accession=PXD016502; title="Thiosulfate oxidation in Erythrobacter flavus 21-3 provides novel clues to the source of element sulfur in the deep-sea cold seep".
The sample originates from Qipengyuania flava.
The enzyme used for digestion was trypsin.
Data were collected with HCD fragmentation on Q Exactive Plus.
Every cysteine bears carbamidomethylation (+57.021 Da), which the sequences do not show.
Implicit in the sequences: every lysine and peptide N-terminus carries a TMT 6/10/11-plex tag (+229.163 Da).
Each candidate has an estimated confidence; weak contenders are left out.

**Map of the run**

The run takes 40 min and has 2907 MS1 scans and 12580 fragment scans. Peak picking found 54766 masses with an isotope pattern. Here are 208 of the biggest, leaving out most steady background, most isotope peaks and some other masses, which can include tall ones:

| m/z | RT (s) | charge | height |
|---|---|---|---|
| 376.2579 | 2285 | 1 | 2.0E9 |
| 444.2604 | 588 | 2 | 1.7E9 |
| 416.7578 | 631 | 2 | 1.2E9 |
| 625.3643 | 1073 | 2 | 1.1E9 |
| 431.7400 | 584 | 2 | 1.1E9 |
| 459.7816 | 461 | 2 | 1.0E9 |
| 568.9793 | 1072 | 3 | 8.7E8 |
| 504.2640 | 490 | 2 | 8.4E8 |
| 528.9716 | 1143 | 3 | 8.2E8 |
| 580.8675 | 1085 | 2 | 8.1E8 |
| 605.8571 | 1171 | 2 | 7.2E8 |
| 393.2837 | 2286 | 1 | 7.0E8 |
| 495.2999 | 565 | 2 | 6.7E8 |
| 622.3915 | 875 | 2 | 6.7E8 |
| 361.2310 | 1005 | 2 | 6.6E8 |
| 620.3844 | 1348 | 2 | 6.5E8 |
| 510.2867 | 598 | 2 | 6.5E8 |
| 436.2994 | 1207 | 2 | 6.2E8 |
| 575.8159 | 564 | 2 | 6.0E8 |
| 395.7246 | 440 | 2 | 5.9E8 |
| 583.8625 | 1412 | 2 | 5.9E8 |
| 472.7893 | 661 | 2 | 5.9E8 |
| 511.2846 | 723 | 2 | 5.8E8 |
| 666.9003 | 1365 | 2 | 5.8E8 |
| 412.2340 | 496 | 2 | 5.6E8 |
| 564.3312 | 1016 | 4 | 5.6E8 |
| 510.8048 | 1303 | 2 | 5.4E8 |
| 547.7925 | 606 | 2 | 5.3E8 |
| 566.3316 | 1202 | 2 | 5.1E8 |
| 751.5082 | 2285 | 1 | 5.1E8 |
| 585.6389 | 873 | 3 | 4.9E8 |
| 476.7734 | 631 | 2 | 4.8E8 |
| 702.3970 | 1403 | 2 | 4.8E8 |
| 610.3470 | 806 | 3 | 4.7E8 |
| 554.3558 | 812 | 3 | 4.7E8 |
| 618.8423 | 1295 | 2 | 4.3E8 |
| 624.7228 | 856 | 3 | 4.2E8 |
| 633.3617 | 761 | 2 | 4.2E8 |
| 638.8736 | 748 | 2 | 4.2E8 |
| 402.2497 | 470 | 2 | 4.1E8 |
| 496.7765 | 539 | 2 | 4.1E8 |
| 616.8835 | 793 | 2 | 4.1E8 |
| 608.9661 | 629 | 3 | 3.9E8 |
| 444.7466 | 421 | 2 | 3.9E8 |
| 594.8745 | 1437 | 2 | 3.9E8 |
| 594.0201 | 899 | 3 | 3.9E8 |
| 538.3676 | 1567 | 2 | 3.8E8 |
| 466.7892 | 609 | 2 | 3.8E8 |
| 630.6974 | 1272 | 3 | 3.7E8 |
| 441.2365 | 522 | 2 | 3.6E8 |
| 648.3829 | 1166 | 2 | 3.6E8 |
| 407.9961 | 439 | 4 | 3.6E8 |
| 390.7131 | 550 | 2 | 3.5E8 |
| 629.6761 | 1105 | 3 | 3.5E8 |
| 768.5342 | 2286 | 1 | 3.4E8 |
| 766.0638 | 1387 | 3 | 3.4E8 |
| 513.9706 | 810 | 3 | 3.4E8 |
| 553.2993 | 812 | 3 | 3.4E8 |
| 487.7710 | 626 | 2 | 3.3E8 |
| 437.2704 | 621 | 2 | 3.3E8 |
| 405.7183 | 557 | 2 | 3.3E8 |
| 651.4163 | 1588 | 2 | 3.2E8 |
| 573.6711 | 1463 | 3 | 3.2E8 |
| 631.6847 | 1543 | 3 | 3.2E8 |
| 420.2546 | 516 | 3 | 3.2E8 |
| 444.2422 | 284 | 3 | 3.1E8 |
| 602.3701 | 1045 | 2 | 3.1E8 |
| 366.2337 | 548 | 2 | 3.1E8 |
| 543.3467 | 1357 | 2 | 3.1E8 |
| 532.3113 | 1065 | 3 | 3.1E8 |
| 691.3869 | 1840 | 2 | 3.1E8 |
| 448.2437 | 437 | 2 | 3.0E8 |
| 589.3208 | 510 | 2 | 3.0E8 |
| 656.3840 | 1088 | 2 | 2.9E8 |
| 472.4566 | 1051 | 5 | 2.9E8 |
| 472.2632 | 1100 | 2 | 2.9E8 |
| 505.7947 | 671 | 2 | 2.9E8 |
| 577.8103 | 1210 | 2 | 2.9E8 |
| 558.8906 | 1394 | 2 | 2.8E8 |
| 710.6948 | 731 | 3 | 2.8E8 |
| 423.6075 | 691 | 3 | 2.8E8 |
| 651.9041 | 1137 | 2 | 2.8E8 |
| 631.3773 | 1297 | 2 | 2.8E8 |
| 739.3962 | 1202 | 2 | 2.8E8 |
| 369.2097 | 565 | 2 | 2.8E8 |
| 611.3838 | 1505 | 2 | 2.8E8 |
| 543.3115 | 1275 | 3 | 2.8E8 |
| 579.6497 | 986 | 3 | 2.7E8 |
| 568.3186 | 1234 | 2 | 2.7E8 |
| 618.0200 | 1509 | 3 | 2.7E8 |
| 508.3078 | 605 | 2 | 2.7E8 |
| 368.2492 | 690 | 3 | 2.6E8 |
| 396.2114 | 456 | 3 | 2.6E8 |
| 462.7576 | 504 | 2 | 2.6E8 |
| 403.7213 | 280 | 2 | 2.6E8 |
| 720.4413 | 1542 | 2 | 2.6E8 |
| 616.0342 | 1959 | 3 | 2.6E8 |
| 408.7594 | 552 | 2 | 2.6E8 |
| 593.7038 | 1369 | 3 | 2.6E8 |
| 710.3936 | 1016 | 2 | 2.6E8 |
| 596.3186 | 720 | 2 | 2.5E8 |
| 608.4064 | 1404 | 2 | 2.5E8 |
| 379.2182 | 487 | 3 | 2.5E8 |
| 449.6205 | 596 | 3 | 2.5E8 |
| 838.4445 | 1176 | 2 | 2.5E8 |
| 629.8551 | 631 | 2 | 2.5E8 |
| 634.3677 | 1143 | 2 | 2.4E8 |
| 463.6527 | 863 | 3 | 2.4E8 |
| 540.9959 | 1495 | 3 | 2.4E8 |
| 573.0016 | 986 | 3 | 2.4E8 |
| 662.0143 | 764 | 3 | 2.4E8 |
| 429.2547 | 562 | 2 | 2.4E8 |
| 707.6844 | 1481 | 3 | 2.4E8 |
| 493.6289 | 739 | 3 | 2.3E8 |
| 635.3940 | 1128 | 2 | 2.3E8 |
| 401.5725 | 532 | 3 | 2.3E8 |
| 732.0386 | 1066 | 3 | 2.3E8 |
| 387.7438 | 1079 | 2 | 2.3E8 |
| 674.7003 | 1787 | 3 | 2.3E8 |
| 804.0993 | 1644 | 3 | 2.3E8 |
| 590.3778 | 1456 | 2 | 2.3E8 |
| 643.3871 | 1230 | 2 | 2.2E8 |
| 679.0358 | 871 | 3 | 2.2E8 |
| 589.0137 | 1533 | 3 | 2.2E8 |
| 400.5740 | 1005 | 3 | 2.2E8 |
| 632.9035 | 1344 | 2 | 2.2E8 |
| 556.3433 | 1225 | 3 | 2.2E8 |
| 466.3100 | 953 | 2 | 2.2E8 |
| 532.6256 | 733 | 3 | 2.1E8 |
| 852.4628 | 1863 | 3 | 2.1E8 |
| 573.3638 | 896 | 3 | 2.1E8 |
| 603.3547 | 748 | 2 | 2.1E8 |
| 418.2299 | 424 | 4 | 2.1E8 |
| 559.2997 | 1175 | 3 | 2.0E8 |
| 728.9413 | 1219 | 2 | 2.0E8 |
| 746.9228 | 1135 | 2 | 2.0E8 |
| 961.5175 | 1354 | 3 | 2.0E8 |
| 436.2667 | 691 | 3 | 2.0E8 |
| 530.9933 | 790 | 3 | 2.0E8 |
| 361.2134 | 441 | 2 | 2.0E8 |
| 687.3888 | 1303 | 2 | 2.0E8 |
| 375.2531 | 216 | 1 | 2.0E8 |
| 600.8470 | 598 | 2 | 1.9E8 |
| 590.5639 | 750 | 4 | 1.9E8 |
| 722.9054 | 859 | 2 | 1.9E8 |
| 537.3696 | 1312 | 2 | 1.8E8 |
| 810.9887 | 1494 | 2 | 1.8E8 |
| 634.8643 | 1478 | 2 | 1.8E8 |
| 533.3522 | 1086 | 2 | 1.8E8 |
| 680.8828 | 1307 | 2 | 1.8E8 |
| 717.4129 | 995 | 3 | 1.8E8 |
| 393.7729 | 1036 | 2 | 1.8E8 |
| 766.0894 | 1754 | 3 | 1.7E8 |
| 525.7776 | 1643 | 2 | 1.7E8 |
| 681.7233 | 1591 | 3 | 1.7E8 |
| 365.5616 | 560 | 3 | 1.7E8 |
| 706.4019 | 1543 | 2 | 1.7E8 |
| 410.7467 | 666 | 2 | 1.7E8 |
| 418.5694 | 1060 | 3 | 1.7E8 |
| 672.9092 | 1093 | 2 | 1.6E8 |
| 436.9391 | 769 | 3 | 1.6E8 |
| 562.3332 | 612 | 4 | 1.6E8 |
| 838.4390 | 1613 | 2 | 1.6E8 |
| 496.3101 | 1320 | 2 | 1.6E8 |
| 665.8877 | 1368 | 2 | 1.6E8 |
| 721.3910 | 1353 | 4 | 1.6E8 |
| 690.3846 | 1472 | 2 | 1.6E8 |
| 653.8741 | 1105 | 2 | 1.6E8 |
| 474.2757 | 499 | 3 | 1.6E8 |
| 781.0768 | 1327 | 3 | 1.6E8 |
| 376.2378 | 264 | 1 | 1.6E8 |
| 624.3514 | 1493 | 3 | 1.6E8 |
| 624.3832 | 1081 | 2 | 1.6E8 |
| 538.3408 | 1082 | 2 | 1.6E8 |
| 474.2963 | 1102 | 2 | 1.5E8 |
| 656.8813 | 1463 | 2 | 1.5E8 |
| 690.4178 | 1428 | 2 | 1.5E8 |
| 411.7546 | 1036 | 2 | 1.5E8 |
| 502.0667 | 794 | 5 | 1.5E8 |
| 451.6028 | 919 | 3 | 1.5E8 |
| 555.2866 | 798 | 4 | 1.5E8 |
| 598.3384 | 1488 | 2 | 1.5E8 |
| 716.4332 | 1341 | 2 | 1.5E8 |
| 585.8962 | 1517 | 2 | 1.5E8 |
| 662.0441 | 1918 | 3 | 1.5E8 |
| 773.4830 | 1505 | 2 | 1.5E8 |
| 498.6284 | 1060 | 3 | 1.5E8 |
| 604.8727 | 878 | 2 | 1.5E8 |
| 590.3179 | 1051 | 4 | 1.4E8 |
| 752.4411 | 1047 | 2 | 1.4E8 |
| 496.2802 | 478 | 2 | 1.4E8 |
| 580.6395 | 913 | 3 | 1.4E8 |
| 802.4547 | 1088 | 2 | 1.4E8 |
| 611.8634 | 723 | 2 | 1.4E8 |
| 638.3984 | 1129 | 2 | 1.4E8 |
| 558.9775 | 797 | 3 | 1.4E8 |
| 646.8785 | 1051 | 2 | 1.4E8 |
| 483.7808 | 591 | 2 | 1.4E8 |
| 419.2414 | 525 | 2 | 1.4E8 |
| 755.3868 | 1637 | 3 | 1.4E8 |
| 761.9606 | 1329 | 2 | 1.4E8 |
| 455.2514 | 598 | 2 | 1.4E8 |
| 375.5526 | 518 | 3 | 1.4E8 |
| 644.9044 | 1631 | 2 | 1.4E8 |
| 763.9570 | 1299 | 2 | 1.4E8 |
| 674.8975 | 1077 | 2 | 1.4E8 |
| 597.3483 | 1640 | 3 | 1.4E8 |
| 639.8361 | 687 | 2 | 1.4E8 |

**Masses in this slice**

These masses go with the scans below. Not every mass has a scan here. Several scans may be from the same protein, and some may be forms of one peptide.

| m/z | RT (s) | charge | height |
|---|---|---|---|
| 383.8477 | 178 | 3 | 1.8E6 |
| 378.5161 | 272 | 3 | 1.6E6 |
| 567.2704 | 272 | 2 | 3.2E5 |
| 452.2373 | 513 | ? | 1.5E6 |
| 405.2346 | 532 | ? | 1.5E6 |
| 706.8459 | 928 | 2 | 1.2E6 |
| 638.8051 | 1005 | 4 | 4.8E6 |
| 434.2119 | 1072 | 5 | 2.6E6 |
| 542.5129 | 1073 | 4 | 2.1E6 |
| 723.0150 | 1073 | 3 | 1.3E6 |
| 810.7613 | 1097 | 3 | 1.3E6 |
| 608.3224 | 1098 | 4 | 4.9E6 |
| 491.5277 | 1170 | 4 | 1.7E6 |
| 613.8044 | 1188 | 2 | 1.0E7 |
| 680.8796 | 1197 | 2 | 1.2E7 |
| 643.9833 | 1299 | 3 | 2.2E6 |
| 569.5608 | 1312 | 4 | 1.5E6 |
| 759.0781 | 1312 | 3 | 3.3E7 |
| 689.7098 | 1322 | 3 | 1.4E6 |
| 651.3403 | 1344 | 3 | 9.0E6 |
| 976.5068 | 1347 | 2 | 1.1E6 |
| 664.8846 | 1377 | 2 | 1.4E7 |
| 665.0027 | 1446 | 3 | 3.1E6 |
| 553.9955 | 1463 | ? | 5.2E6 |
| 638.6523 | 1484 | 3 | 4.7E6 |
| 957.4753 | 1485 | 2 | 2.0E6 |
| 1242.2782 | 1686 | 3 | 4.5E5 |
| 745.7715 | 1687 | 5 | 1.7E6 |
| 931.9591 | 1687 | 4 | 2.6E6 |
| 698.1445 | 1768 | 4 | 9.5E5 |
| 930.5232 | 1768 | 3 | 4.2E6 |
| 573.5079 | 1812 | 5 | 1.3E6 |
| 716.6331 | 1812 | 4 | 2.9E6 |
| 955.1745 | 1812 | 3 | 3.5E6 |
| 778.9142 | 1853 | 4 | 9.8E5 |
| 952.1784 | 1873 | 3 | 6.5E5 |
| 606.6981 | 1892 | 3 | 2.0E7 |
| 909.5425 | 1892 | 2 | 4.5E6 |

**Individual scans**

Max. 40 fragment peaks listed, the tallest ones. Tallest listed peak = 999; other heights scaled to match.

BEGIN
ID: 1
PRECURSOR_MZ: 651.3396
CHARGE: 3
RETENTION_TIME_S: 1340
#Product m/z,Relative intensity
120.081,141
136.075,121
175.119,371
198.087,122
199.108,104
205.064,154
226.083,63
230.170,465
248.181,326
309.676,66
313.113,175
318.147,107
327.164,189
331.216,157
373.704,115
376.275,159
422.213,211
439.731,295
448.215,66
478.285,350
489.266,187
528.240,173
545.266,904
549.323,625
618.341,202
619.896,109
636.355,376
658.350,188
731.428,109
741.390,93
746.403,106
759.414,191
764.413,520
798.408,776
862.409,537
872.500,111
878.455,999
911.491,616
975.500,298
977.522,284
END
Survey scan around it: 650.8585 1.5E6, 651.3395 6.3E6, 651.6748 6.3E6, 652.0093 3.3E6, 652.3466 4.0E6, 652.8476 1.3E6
Interpreted peaks:
immonium F	120.081
y1	175.119
internal GM(ox)	205.064
tag ion	230.170
internal IGM(ox)	318.147
b1	331.216
y4	448.215
b2	478.285
y5-NH3	528.240
y5	545.266
b3	549.323
b4-H2O	618.341
b4	636.355
y6	658.350
y7-CH4SO	741.390
b5-H2O	746.403
b5	764.413
y8-CH4SO	798.408
y8	862.409
b6	878.455
y9-CH4SO	911.491
y9	975.500
b7	977.522
Hits:
1) TFASQNVIGM(ox)LPGSER - 99%

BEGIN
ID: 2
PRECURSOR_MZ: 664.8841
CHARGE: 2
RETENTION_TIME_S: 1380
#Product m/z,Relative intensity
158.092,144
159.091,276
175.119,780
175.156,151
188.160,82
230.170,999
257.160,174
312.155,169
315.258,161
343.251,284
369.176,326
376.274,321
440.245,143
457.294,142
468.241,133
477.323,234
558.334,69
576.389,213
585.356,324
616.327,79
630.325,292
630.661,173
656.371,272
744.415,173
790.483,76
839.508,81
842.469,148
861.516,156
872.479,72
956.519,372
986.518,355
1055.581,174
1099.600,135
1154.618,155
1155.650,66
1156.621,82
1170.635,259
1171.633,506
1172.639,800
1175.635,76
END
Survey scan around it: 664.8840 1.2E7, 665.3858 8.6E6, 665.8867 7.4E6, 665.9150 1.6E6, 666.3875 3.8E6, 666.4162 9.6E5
Interpreted peaks:
y1-NH3	158.092
immonium W	159.091
y1	175.119
tag ion	230.170
y2-NH3	257.160
a1	315.258
b1	343.251
b2	457.294
y5	558.334
b3	585.356
parent-NH3++	656.371
y6	744.415
b5	842.469
y7	872.479
b6	956.519
y8	986.518
b7	1055.581
Hits:
1) LNQWANVVR - 99%

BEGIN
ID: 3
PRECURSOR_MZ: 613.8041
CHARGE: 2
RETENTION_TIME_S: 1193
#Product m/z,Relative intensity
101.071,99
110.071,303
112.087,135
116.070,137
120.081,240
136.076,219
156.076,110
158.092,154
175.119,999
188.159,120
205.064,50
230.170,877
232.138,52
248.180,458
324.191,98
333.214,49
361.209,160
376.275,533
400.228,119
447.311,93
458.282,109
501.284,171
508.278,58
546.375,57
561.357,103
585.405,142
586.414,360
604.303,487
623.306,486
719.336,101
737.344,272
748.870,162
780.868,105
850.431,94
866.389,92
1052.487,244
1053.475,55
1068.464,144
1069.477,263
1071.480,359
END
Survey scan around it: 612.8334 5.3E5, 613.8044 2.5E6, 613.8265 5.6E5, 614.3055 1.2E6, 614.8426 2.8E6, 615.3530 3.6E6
Interpreted peaks:
immonium R-NH3	112.087
immonium F	120.081
y1-NH3	158.092
y1	175.119
tag ion	230.170
a1	333.214
b1	361.209
b2	508.278
y5	604.303
b3	623.306
y6	719.336
b4	737.344
b5	850.431
y7	866.389
b7	1052.487
Hits:
1) MFDNLSDR - 99%

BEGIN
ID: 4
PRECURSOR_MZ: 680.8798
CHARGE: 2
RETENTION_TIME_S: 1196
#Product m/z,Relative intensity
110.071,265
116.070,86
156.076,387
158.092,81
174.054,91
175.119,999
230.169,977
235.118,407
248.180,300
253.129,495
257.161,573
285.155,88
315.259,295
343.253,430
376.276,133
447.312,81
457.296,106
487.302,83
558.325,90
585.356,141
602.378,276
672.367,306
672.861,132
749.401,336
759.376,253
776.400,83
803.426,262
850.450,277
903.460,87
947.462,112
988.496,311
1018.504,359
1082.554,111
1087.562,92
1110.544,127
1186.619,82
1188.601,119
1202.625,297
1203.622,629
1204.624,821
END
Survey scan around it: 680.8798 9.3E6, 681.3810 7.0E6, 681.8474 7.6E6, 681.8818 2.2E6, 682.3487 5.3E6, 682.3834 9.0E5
Relative to scan 2, this peptide measures about 31.99 Da heavier. Shared peaks include scan 2's b1, b2, b3, y1 and y5. Shifted by that mass: scan 2's b6 to 988.496, b7 to 1087.562, y6 to 776.400, y8 to 1018.504.
Interpreted peaks:
y1-NH3	158.092
y1	175.119
tag ion	230.169
y2-NH3	257.161
internal ANV	285.155
a1	315.259
b1	343.253
b2	457.296
y4	487.302
y5	558.325
b3	585.356
parent-NH3++	672.367
y6-NH3	759.376
y6	776.400
b4	803.426
b6	988.496
y8	1018.504
b7	1087.562
b8	1186.619
Hits:
1) LNQW(diox)ANVVR - 90%

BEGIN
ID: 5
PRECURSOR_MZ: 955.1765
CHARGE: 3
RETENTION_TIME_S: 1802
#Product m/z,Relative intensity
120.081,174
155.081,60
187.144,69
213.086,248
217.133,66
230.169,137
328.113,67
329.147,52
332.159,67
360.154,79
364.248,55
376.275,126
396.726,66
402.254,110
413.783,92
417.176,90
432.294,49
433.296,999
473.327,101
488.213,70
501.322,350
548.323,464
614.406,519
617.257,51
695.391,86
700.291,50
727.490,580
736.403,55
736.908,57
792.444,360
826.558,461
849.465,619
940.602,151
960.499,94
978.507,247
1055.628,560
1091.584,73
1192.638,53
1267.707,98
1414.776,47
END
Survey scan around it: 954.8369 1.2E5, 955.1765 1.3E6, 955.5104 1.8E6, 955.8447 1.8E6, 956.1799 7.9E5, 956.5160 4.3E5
Interpreted peaks:
immonium F	120.081
internal GP	155.081
internal DP	213.086
tag ion	230.169
internal DPD	328.113
internal VND	329.147
internal PDF	360.154
y1	376.275
y5++	396.726
b2	402.254
internal PDFG	417.176
y2	433.296
a3	473.327
internal PDFGA	488.213
b3	501.322
y3	548.323
b4	614.406
internal PDFGAE	617.257
y4	695.391
b5	727.490
y5	792.444
b6	826.558
y6	849.465
b7	940.602
y7-H2O	960.499
y7	978.507
b8	1055.628
y8	1091.584
y9	1192.638
b10	1267.707
b11	1414.776
Hits:
1) TAVILVNDPDFGAETLEGPFN(deam)GK - 99%

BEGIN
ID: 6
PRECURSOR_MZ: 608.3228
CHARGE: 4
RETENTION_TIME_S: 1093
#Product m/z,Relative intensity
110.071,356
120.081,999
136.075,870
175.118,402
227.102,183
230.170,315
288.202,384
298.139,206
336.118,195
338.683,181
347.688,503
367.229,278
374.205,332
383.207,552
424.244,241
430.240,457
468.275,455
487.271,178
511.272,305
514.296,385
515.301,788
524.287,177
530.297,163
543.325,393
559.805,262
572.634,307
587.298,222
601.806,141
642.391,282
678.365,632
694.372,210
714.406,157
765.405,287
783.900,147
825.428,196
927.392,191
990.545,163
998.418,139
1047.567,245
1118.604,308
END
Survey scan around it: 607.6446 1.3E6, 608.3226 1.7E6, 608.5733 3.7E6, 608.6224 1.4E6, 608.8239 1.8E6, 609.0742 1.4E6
Interpreted peaks:
immonium H	110.071
immonium Y	136.075
y1	175.118
internal PE	227.102
tag ion	230.170
internal PEA	298.139
internal GDY	336.118
b4-H2O++	338.683
b4++	347.688
b1	367.229
b5-H2O++	374.205
b5++	383.207
y4	430.240
b2	468.275
y10++	524.287
y5	543.325
y11++	559.805
y6	642.391
b4	694.372
b5	765.405
y15++	783.900
y9	990.545
y10	1047.567
y11	1118.604
Hits:
1) HTPEAVGDYIAGPNHVLPTGR - 99%

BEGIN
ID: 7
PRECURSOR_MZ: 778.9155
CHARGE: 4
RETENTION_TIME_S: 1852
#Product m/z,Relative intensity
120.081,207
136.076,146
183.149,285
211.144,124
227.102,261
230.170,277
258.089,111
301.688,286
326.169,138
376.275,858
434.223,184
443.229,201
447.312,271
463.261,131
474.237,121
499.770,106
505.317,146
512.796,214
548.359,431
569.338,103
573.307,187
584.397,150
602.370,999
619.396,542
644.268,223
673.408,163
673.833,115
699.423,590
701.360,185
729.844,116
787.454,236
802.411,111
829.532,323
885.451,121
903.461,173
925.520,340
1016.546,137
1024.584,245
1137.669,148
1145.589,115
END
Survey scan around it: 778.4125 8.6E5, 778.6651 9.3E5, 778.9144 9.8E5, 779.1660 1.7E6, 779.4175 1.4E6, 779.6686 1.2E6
Interpreted peaks:
immonium F	120.081
immonium Y	136.076
internal PE	227.102
tag ion	230.170
y3++	301.688
y1	376.275
b2	474.237
y2	505.317
b3	573.307
y3	602.370
y4	673.408
b4	701.360
y5	787.454
b5	802.411
b6-H2O	885.451
b6	903.461
b7	1016.546
b8	1145.589
Hits:
1) EDVQTTLEDSELVFVGYGINAPEK picked at isotope +1 - 90%

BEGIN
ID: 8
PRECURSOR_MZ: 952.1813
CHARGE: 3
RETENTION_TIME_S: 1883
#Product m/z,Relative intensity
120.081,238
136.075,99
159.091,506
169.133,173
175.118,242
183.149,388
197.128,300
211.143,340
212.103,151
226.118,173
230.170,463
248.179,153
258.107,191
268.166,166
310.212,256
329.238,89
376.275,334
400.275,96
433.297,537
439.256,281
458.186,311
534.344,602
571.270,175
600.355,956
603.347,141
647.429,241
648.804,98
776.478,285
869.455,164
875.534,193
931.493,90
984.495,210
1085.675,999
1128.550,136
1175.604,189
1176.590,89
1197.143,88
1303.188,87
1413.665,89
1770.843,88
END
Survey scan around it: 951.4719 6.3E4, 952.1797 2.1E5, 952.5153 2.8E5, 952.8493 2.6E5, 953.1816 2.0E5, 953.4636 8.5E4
Interpreted peaks:
immonium W	159.091
internal VP-CO	169.133
internal PL-CO	183.149
internal VP	197.128
internal PL	211.143
tag ion	230.170
internal QE	258.107
internal VPL	310.212
y1	376.275
y2	433.297
internal EVPL	439.256
y3	534.344
b4	600.355
y4	647.429
b7	869.455
y6	875.534
y8	1085.675
Hits:
1) AGLEPGN(deam)NGSWVQEVPLVEITGK picked at isotope +1 - 80%
2) AGLEPGNN(deam)GSWVQEVPLVEITGK picked at isotope +1 - 5%

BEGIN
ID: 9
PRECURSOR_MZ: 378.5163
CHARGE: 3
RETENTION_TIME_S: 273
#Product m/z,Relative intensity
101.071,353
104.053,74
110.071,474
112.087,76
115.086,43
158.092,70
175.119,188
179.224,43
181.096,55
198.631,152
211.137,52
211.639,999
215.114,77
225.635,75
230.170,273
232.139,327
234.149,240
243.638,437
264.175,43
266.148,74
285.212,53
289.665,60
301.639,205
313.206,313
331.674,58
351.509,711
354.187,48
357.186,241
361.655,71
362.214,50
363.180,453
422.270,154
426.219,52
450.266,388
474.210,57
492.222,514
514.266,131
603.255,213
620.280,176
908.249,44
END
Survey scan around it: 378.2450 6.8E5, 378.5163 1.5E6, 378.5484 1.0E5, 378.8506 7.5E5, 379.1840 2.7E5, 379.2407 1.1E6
Interpreted peaks:
immonium Q	101.071
immonium M	104.053
immonium H	110.071
immonium R-NH3	112.087
y1-NH3	158.092
y1	175.119
y2-NH3	215.114
tag ion	230.170
y2	232.139
y5-H2O++	301.639
parent-CH4SO+++	357.186
y3	363.180
b2-CH4SO	450.266
y4-H2O	474.210
y4	492.222
b2	514.266
y5-NH3	603.255
y5	620.280
Hits:
1) M(ox)HQEMGR - 99%

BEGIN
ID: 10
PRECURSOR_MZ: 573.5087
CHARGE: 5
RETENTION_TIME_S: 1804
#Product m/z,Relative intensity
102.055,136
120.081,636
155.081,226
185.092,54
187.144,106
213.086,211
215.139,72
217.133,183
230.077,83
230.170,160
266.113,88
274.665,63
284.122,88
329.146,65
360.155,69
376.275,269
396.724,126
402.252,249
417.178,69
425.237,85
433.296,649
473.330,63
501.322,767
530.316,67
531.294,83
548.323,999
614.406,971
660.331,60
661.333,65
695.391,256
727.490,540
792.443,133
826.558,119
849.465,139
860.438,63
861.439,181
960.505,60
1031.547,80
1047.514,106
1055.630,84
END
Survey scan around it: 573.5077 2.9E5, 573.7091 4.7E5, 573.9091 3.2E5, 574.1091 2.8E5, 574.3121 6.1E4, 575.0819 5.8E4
Same neutral mass as scan 5, in a different charge state and at about the same time. Recurring here: scan 5's b8, y1, y2, y3, y4, y5, y5++ and y6.
Interpreted peaks:
immonium E	102.055
immonium F	120.081
internal GP	155.081
internal DP-CO	185.092
internal TL-CO	187.144
internal DP	213.086
internal TL	215.139
internal ND	230.077
tag ion	230.170
internal EGP-H2O	266.113
y3++	274.665
internal EGP	284.122
internal VND	329.146
internal PDF	360.155
y1	376.275
y5++	396.724
b2	402.252
internal PDFG	417.178
y6++	425.237
y2	433.296
a3	473.330
b3	501.322
y3-NH3	531.294
y3	548.323
b4	614.406
y4	695.391
b5	727.490
y5	792.443
b6	826.558
y6	849.465
b8	1055.630
Hits:
1) TAVILVNDPDFGAETLEGPFN(deam)GK - 99%

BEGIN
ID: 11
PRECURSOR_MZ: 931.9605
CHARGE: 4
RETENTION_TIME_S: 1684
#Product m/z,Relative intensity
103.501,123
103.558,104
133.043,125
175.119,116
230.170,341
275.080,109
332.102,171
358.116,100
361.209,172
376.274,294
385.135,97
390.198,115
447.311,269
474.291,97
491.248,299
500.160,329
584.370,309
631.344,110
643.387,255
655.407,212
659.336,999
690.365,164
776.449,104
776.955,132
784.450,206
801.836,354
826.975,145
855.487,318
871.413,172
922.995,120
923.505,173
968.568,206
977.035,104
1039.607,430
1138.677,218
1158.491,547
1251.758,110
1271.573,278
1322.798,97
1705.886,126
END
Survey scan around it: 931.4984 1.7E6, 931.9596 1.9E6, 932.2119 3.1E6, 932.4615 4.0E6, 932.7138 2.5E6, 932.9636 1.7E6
Interpreted peaks:
immonium C(cam)	133.043
tag ion	230.170
internal CN	275.080
internal CNG	332.102
y1	376.274
internal PDGD	385.135
b1	390.198
y2	447.311
b2	491.248
internal PDGDD	500.160
y3	584.370
a4	631.344
y4	655.407
b4	659.336
y14++	776.449
y14++ isotope	776.955
y5	784.450
y15++	826.975
y6	855.487
b6	871.413
y7	968.568
y18++	977.035
y8	1039.607
y9	1138.677
b9	1158.491
y10	1251.758
b10	1271.573
y11	1322.798
Hits:
1) CTPAPDGDDICNGAVDNATGTAALVALAEAHAK - 99%

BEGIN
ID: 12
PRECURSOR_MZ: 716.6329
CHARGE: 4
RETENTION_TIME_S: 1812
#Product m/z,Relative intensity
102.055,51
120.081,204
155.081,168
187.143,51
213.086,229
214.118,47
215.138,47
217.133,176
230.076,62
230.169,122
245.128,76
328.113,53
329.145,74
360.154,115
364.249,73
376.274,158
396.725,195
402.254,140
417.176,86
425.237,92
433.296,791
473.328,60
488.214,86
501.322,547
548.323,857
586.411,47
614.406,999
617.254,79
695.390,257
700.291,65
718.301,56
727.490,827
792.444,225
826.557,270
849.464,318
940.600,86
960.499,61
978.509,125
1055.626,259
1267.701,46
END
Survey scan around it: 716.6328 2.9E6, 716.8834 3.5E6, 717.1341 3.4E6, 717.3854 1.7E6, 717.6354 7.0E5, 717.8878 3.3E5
The same neutral mass as scan 10, in a different charge state and at about the same time. Shared peaks include scan 10's y1, y2, y3, y4, y5, y5++, y6 and y6++.
Interpreted peaks:
immonium E	102.055
immonium F	120.081
internal GP	155.081
internal TL-CO	187.143
internal DP	213.086
internal VN	214.118
internal TL	215.138
internal PF-CO	217.133
internal ND	230.076
tag ion	230.169
internal PF	245.128
internal DPD	328.113
internal VND	329.145
internal PDF	360.154
y1	376.274
y5++	396.725
b2	402.254
internal PDFG	417.176
y6++	425.237
y2	433.296
a3	473.328
internal PDFGA	488.214
b3	501.322
y3	548.323
a4	586.411
b4	614.406
internal PDFGAE	617.254
y4	695.390
b5	727.490
y5	792.444
b6	826.557
y6	849.464
b7	940.600
y7-H2O	960.499
y7	978.509
b8	1055.626
b10	1267.701
Hits:
1) TAVILVNDPDFGAETLEGPFN(deam)GK - 99%

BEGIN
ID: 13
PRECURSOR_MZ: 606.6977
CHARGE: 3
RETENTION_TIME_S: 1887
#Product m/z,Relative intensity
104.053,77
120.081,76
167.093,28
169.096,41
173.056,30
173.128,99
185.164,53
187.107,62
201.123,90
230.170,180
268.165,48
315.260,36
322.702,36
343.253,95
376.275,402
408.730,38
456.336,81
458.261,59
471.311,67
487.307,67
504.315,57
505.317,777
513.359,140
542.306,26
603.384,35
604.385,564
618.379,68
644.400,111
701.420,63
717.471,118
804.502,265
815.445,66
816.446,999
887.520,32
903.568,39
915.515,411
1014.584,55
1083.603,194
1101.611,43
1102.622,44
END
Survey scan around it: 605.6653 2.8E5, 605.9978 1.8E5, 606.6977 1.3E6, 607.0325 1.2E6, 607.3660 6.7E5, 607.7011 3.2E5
Interpreted peaks:
immonium M	104.053
internal VS-H2O	169.096
internal GD	173.056
internal SL-CO	173.128
internal VS	187.107
internal SL	201.123
tag ion	230.170
a1	315.260
b1	343.253
y1	376.275
b2	456.336
y2-H2O	487.307
y2	505.317
b3	513.359
y3	604.385
b4	644.400
b5	701.420
y4	717.471
y5	804.502
b6	816.446
a7	887.520
y6	903.568
b7	915.515
b8	1014.584
b9-H2O	1083.603
b9	1101.611
b9 isotope	1102.622
Hits:
1) ILGMGDVVSLVEK - 99%

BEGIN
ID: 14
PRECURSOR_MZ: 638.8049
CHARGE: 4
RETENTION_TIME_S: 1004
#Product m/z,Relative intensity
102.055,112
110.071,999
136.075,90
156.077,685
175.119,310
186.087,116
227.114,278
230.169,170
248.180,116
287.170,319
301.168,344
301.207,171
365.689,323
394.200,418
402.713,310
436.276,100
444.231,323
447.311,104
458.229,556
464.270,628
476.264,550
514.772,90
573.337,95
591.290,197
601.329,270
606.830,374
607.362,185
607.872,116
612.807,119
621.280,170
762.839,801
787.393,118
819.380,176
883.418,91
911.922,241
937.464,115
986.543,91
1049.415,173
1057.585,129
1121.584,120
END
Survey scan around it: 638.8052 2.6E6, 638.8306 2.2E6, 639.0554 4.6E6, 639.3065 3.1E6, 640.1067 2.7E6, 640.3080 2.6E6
Interpreted peaks:
immonium E	102.055
immonium H	110.071
immonium Y	136.075
y1	175.119
internal GQ	186.087
tag ion	230.169
b3++	301.168
b1	301.207
b4++	365.689
b5++	394.200
a2	436.276
b6++	458.229
b2	464.270
y4	476.264
b7++	514.772
a3	573.337
y5	591.290
b3	601.329
y10++	621.280
y13++	762.839
b5	787.393
y14++	819.380
y15++	883.418
y16++	911.922
Hits:
1) AYHEGQLPADRDYTDDIGMR - 99%

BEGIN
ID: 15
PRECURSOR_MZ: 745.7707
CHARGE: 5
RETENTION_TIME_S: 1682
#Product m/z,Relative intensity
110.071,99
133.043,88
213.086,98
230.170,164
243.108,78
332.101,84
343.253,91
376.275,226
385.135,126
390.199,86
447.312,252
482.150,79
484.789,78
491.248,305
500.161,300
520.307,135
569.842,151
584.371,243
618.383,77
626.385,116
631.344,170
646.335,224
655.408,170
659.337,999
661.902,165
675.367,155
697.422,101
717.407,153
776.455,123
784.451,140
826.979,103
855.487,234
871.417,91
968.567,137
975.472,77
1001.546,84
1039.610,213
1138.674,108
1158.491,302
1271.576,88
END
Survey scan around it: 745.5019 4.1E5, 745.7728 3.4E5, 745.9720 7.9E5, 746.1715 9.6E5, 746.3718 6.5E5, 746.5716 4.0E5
The same neutral mass as scan 11, at another charge and at about the same time. The peaks in common include scan 11's y4, y5, y6, y7, y8, y9, y14++ and y15++.
Interpreted peaks:
immonium H	110.071
immonium C(cam)	133.043
internal PD	213.086
tag ion	230.170
internal NGA	243.108
internal CNG	332.101
y1	376.275
internal PDGD	385.135
b1	390.199
y2	447.312
y7++	484.789
b2	491.248
internal PDGDD	500.161
y8++	520.307
y9++	569.842
y3	584.371
y10++	626.385
a4	631.344
y4	655.408
b4	659.337
y11++	661.902
y12++	697.422
y14++	776.455
y5	784.451
y15++	826.979
y6	855.487
b6	871.417
y7	968.567
y8	1039.610
y9	1138.674
b9	1158.491
b10	1271.576
Hits:
1) CTPAPDGDDICNGAVDNATGTAALVALAEAHAK - 99%

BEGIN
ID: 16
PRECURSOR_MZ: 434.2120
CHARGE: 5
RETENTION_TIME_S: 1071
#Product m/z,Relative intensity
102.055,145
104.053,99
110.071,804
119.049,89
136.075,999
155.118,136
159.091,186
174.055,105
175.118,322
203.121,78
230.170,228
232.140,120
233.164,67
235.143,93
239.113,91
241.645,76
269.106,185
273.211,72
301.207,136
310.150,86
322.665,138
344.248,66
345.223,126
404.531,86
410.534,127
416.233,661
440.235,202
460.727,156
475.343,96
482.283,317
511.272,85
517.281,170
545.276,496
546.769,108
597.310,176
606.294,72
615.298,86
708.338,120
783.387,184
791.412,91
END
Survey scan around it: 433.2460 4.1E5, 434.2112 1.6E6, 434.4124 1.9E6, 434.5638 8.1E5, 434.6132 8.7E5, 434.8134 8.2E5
Interpreted peaks:
immonium E	102.055
immonium M	104.053
immonium H	110.071
immonium Y	136.075
immonium W	159.091
y1	175.118
tag ion	230.170
y2	232.140
internal HT	239.113
y4++	241.645
internal MH	269.106
a1	273.211
b1	301.207
internal HTA	310.150
y3	345.223
y10+++	410.534
b2	416.233
y7++	460.727
y4	482.283
a3	517.281
b3	545.276
y9++	546.769
y5	597.310
y10-H2O++	606.294
y10++	615.298
b4	708.338
y6	783.387
Hits:
1) ADEYVMHTAHWDHLGR - 99%

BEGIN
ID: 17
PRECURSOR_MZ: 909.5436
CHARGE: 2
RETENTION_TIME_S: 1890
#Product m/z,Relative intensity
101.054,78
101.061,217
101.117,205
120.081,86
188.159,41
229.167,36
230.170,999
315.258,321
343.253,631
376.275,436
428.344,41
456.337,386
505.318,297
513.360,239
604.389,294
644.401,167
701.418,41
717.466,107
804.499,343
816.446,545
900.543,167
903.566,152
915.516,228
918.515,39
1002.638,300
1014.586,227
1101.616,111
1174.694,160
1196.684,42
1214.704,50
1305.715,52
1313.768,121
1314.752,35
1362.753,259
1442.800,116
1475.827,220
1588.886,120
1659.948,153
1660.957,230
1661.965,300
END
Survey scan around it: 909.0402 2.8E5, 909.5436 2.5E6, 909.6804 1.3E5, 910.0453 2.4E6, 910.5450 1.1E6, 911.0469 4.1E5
Same neutral mass as scan 13, at another charge and at about the same time. Shared peaks include that scan's b8, b9, y1, y2, y3, y4, y5 and y6.
Interpreted peaks:
tag ion	230.170
a1	315.258
b1	343.253
y1	376.275
a2	428.344
b2	456.337
y2	505.318
b3	513.360
y3	604.389
b4	644.401
b5	701.418
y4	717.466
y5	804.499
b6	816.446
parent-H2O++	900.543
y6	903.566
b7	915.516
y7	1002.638
b8	1014.586
b9	1101.616
y9	1174.694
b10-H2O	1196.684
b10	1214.704
y10	1305.715
b11	1313.768
y11	1362.753
b12	1442.800
y12	1475.827
Hits:
1) ILGMGDVVSLVEK - 99%

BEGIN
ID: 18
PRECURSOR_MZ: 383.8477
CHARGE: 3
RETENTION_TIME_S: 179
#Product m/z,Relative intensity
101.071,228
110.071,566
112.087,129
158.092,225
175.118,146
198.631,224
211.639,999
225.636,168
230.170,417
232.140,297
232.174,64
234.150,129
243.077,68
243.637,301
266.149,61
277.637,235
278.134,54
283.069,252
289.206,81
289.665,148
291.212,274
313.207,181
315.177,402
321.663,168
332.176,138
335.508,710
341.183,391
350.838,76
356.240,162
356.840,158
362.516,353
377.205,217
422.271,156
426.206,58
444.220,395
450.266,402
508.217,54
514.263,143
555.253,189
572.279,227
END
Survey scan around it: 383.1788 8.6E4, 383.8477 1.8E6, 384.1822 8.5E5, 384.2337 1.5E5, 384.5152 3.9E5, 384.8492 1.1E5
Compared with scan 9, the neutral mass is about 15.99 Da heavier. Shared peaks include that scan's b2, y1 and y2. Shifted by that mass: that scan's y4 to 508.217.
Interpreted peaks:
immonium Q	101.071
immonium H	110.071
immonium R-NH3	112.087
y1-NH3	158.092
y1	175.118
tag ion	230.170
y2	232.140
y3-CH4SO	315.177
b3++	321.663
parent-CH4SO+++	362.516
b1	377.205
y4-CH4SO	444.220
b2-CH4SO	450.266
y4	508.217
b2	514.263
y5-CH4SO	572.279
Hits:
1) M(ox)HQEM(ox)GR - 98%

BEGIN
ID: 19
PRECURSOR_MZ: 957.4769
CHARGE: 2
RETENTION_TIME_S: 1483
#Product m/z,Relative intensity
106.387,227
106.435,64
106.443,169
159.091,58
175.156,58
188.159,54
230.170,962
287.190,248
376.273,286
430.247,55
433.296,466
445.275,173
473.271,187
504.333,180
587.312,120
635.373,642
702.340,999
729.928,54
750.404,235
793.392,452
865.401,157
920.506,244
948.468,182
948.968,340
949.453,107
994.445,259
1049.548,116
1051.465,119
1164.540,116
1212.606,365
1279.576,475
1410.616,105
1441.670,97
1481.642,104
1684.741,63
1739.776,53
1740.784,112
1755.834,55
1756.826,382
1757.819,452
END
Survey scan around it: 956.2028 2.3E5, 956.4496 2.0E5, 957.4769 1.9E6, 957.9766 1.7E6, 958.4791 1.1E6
Interpreted peaks:
immonium W	159.091
tag ion	230.170
b1	287.190
y1	376.273
y2	433.296
a2	445.275
b2	473.271
y3	504.333
b3	587.312
y4	635.373
b4	702.340
y5	750.404
b5	865.401
y7	920.506
parent-H2O++	948.468
parent-NH3++	948.968
b6	994.445
y8	1049.548
b7	1051.465
b8	1164.540
y9	1212.606
b9	1279.576
b10	1410.616
y11	1441.670
b11	1481.642
Hits:
1) GWNDYEGLDMAGK - 99%

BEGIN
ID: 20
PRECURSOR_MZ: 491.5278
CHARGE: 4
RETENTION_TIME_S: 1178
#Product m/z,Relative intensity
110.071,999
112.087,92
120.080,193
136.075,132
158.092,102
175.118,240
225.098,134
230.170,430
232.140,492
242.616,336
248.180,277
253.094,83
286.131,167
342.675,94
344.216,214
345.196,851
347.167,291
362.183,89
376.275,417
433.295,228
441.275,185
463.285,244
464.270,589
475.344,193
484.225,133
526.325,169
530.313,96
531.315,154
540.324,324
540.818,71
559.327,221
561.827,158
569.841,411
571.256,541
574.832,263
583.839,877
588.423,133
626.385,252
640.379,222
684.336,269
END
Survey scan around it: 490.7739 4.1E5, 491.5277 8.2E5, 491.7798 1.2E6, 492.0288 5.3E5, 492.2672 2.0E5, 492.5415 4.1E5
Interpreted peaks:
immonium H	110.071
immonium R-NH3	112.087
y1-NH3	158.092
y1	175.118
internal SH	225.098
tag ion	230.170
y2	232.140
y4++	242.616
internal HD	253.094
y5++	286.131
y6++	342.675
b1	345.196
y3	347.167
b6++	441.275
y4	484.225
b8-H2O++	531.315
b8++	540.324
y5	571.256
b9-H2O++	574.832
b9++	583.839
b10++	640.379
y6	684.336
Hits:
1) DRLPIGPTSILSHDGR - 99%

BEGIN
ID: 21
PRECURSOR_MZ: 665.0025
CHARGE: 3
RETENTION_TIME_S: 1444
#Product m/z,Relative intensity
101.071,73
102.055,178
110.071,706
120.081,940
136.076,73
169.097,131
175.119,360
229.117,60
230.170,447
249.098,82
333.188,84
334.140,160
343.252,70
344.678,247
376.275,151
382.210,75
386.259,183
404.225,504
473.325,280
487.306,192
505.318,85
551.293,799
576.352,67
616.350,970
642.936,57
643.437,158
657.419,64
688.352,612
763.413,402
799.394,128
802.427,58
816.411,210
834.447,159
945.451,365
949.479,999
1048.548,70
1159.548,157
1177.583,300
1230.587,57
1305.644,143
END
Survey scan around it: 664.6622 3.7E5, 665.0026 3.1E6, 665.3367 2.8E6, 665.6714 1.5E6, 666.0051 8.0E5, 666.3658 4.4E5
Interpreted peaks:
immonium Q	101.071
immonium E	102.055
immonium H	110.071
immonium F	120.081
y1	175.119
internal VE	229.117
tag ion	230.170
y3	333.188
internal FAD	334.140
y6++	344.678
b2	386.259
y4	404.225
b3	487.306
y5	551.293
b4	616.350
y6	688.352
b5	763.413
y7-NH3	799.394
y7	816.411
b6	834.447
y8	945.451
b7	949.479
b8	1048.548
y10	1159.548
b9	1177.583
y11	1230.587
b10	1305.644
Hits:
1) GVTEFADVEQHFAASR - 99%

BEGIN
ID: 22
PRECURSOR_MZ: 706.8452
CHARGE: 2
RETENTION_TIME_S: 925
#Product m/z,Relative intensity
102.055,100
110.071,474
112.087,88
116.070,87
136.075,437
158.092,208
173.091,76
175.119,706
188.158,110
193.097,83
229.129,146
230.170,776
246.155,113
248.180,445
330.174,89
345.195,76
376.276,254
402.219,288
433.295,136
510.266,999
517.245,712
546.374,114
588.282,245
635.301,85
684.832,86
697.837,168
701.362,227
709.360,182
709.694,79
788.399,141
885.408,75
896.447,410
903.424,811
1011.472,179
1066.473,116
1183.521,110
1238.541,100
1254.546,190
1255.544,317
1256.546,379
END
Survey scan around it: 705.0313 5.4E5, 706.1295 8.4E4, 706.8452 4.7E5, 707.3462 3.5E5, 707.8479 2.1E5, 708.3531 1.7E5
Interpreted peaks:
immonium R-NH3	112.087
immonium Y	136.075
y1-NH3	158.092
internal TA	173.091
y1	175.119
y2-NH3	229.129
tag ion	230.170
y2	246.155
y3-NH3	330.174
b2	402.219
y4	510.266
b3	517.245
b4	588.282
parent-H2O++	697.837
b5	701.362
b6	788.399
b7-H2O	885.408
y8	896.447
b7	903.424
y9	1011.472
Hits:
1) GDDALSDYTAR - 99%

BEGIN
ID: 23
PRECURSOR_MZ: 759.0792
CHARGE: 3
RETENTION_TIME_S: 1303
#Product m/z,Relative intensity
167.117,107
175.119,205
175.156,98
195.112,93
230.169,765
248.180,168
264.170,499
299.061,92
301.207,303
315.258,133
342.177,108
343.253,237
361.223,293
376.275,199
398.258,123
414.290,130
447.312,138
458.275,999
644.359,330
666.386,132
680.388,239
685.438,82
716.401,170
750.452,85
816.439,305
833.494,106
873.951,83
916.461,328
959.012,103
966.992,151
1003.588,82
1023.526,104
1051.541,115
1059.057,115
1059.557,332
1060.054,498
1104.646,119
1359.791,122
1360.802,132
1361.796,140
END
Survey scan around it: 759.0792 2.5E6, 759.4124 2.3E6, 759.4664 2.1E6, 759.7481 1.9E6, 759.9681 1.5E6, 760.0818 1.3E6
Interpreted peaks:
y1	175.119
tag ion	230.169
a1	315.258
y3-NH3	342.177
b1	343.253
b3	644.359
b8++	680.388
y11++	716.401
y13++	816.439
y14++	873.951
y8	916.461
b13++	959.012
y15++	966.992
Hits:
1) LWDAETGKPAFQNPSR - 90%

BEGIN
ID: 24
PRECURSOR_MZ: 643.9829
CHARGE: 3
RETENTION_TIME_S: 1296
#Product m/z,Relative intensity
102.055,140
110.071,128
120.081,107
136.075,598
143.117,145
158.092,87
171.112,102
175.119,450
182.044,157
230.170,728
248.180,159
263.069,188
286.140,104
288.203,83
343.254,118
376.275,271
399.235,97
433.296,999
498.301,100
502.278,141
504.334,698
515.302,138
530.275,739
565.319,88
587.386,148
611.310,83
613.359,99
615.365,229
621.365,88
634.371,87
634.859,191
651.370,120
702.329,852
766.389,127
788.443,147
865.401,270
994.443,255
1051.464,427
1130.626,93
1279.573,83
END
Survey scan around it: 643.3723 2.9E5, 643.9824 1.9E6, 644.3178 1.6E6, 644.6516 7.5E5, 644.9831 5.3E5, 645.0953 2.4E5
Compared with scan 19, the neutral mass is about 15.99 Da heavier. Shared peaks include that scan's b5, b6, b7, b9, y1, y2 and y3. Moved by the same mass: that scan's y4 to 651.370, y5 to 766.389.
Interpreted peaks:
immonium E	102.055
immonium Y	136.075
internal GL-CO	143.117
internal GL	171.112
tag ion	230.170
internal DM(ox)	263.069
internal GLD	286.140
y1	376.275
y2	433.296
y3	504.334
y4	651.370
y5	766.389
b5	865.401
b6	994.443
b7	1051.464
b9	1279.573
Hits:
1) GWNDYEGLDM(ox)AGK - 99%

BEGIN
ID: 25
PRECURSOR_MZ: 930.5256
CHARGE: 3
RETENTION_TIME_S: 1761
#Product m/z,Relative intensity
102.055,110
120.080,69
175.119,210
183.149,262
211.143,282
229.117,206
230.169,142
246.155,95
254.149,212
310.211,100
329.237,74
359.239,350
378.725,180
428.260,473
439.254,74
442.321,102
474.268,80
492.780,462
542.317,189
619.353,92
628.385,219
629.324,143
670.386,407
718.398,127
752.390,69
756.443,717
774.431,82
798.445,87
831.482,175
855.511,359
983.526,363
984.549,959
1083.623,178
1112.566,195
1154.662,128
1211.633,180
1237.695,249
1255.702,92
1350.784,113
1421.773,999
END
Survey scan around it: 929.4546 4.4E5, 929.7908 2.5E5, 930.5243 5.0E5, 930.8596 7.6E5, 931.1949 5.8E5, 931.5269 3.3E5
Interpreted peaks:
immonium E	102.055
y1	175.119
internal LP-CO	183.149
internal LP	211.143
internal VE	229.117
tag ion	230.169
y2	246.155
internal PIV	310.211
b1	329.237
y3	359.239
internal PIVE	439.254
b2	442.321
y4	474.268
b4	628.385
y6	670.386
b5	756.443
y7	798.445
b6	855.511
y9	983.526
b7	984.549
b8	1083.623
y10	1112.566
b9	1154.662
y11	1211.633
b10-H2O	1237.695
b10	1255.702
b11-H2O	1350.784
y13	1421.773
Hits:
1) VLGEQVEVATLPIVEGQQPVDIAR - 99%

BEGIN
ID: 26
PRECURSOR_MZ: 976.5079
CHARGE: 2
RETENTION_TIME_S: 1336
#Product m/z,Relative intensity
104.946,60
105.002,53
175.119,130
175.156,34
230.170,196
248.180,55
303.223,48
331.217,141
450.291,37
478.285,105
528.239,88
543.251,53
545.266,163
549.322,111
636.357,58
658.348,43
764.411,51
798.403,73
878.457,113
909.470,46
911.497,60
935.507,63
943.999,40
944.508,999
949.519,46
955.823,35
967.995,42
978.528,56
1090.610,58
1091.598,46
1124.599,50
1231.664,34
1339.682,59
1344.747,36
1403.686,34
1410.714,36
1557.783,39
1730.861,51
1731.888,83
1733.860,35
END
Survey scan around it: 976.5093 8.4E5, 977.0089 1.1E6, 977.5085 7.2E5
The same neutral mass as scan 1, in a different charge state and at about the same time. The peaks in common include scan 1's b2, b3, b4, b5, b6, y1, y5 and y6.
Interpreted peaks:
y1	175.119
tag ion	230.170
a1	303.223
b1	331.217
a2	450.291
b2	478.285
y5-NH3	528.239
y5	545.266
b3	549.322
b4	636.357
y6	658.348
b5	764.411
y8-CH4SO	798.403
b6	878.457
y9-CH4SO	911.497
parent-CH4SO++	944.508
parent-NH3++	967.995
b8	1090.610
y11-CH4SO	1124.599
y13	1403.686
Hits:
1) TFASQNVIGM(ox)LPGSER - 99%

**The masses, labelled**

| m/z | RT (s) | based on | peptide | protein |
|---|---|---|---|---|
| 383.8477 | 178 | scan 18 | M(ox)HQEM(ox)GR | ffh |
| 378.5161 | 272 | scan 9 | M(ox)HQEMGR | ffh |
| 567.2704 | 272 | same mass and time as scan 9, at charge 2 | M(ox)HQEMGR | ffh |
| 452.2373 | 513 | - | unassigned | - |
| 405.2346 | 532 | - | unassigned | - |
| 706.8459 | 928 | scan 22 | GDDALSDYTAR | hisD |
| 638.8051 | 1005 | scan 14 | AYHEGQLPADRDYTDDIGMR | hisD |
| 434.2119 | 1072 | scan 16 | ADEYVMHTAHWDHLGR | Peptidase M28 domain-containing protein (A0A3T1CF89) |
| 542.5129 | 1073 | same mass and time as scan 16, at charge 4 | ADEYVMHTAHWDHLGR | Peptidase M28 domain-containing protein (A0A3T1CF89) |
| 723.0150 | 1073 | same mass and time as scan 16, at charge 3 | ADEYVMHTAHWDHLGR | Peptidase M28 domain-containing protein (A0A3T1CF89) |
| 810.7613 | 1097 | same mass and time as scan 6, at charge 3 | HTPEAVGDYIAGPNHVLPTGR | hisD |
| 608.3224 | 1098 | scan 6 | HTPEAVGDYIAGPNHVLPTGR | hisD |
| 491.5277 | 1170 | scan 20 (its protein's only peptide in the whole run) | DRLPIGPTSILSHDGR | Transcriptional regulator (A0A222ET03) (rests on one peptide) |
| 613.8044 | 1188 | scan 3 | MFDNLSDR | ffh |
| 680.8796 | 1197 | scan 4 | LNQW(diox)ANVVR | proS |
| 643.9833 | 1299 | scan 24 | GWNDYEGLDM(ox)AGK | Peptidase M28 domain-containing protein (A0A3T1CF89) |
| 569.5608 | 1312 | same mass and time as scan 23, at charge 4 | LWDAETGKPAFQNPSR | proS |
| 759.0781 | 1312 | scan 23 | LWDAETGKPAFQNPSR | proS |
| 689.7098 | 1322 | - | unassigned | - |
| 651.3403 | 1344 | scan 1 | TFASQNVIGM(ox)LPGSER | Peptidase M28 domain-containing protein (A0A3T1CF89) |
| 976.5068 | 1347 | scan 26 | TFASQNVIGM(ox)LPGSER | Peptidase M28 domain-containing protein (A0A3T1CF89) |
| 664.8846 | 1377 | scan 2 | LNQWANVVR | proS |
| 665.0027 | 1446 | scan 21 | GVTEFADVEQHFAASR | proS |
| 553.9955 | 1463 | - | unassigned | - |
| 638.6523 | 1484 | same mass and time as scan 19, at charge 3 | GWNDYEGLDMAGK | Peptidase M28 domain-containing protein (A0A3T1CF89) |
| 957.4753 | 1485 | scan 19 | GWNDYEGLDMAGK | Peptidase M28 domain-containing protein (A0A3T1CF89) |
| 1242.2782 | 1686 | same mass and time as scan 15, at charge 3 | CTPAPDGDDICNGAVDNATGTAALVALAEAHAK | Peptidase M28 domain-containing protein (A0A3T1CF89) |
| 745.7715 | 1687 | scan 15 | CTPAPDGDDICNGAVDNATGTAALVALAEAHAK | Peptidase M28 domain-containing protein (A0A3T1CF89) |
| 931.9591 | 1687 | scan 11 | CTPAPDGDDICNGAVDNATGTAALVALAEAHAK | Peptidase M28 domain-containing protein (A0A3T1CF89) |
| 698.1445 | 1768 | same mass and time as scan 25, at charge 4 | VLGEQVEVATLPIVEGQQPVDIAR | ffh |
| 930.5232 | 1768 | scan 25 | VLGEQVEVATLPIVEGQQPVDIAR | ffh |
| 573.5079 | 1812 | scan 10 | TAVILVNDPDFGAETLEGPFN(deam)GK | Peptidase M28 domain-containing protein (A0A3T1CF89) |
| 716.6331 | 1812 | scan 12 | TAVILVNDPDFGAETLEGPFN(deam)GK | Peptidase M28 domain-containing protein (A0A3T1CF89) |
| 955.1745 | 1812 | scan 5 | TAVILVNDPDFGAETLEGPFN(deam)GK | Peptidase M28 domain-containing protein (A0A3T1CF89) |
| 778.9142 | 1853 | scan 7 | EDVQTTLEDSELVFVGYGINAPEK picked at isotope +1 | Peptidase M28 domain-containing protein (A0A3T1CF89) |
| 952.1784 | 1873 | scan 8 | AGLEPGN(deam)NGSWVQEVPLVEITGK picked at isotope +1 (uncertain) | Peptidase M28 domain-containing protein (A0A3T1CF89) |
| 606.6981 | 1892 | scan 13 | ILGMGDVVSLVEK | ffh |
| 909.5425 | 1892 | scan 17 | ILGMGDVVSLVEK | ffh |

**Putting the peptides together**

- Scans 1, 5, 7, 8, 10, 11, 12, 15, 16, 19, 24 and 26: 7 peptides of Peptidase M28 domain-containing protein (EKJ_04870, A0A3T1CF89, Qipengyuania flava). These scans cover residues 79-101, 131-190 and 303-367 of its 564 residues.
- Scans 2, 4, 21 and 23: 3 peptides of Proline--tRNA ligase (proS, A0A5P6NCD0, Qipengyuania flava). These scans cover residues 149-157, 388-403 and 436-451 of its 513 residues.
- Scans 3, 9, 13, 17, 18 and 25: 4 peptides of Signal recognition particle protein (ffh, A0A5P6NDB8, Qipengyuania flava). These scans cover residues 1-8, 156-179, 300-312 and 425-431 of its 498 residues.
- Scans 6, 14 and 22: 3 peptides of Histidinol dehydrogenase (hisD, A0A3T1CHC3, Qipengyuania flava). These scans cover residues 44-54, 97-116 and 354-374 of its 429 residues.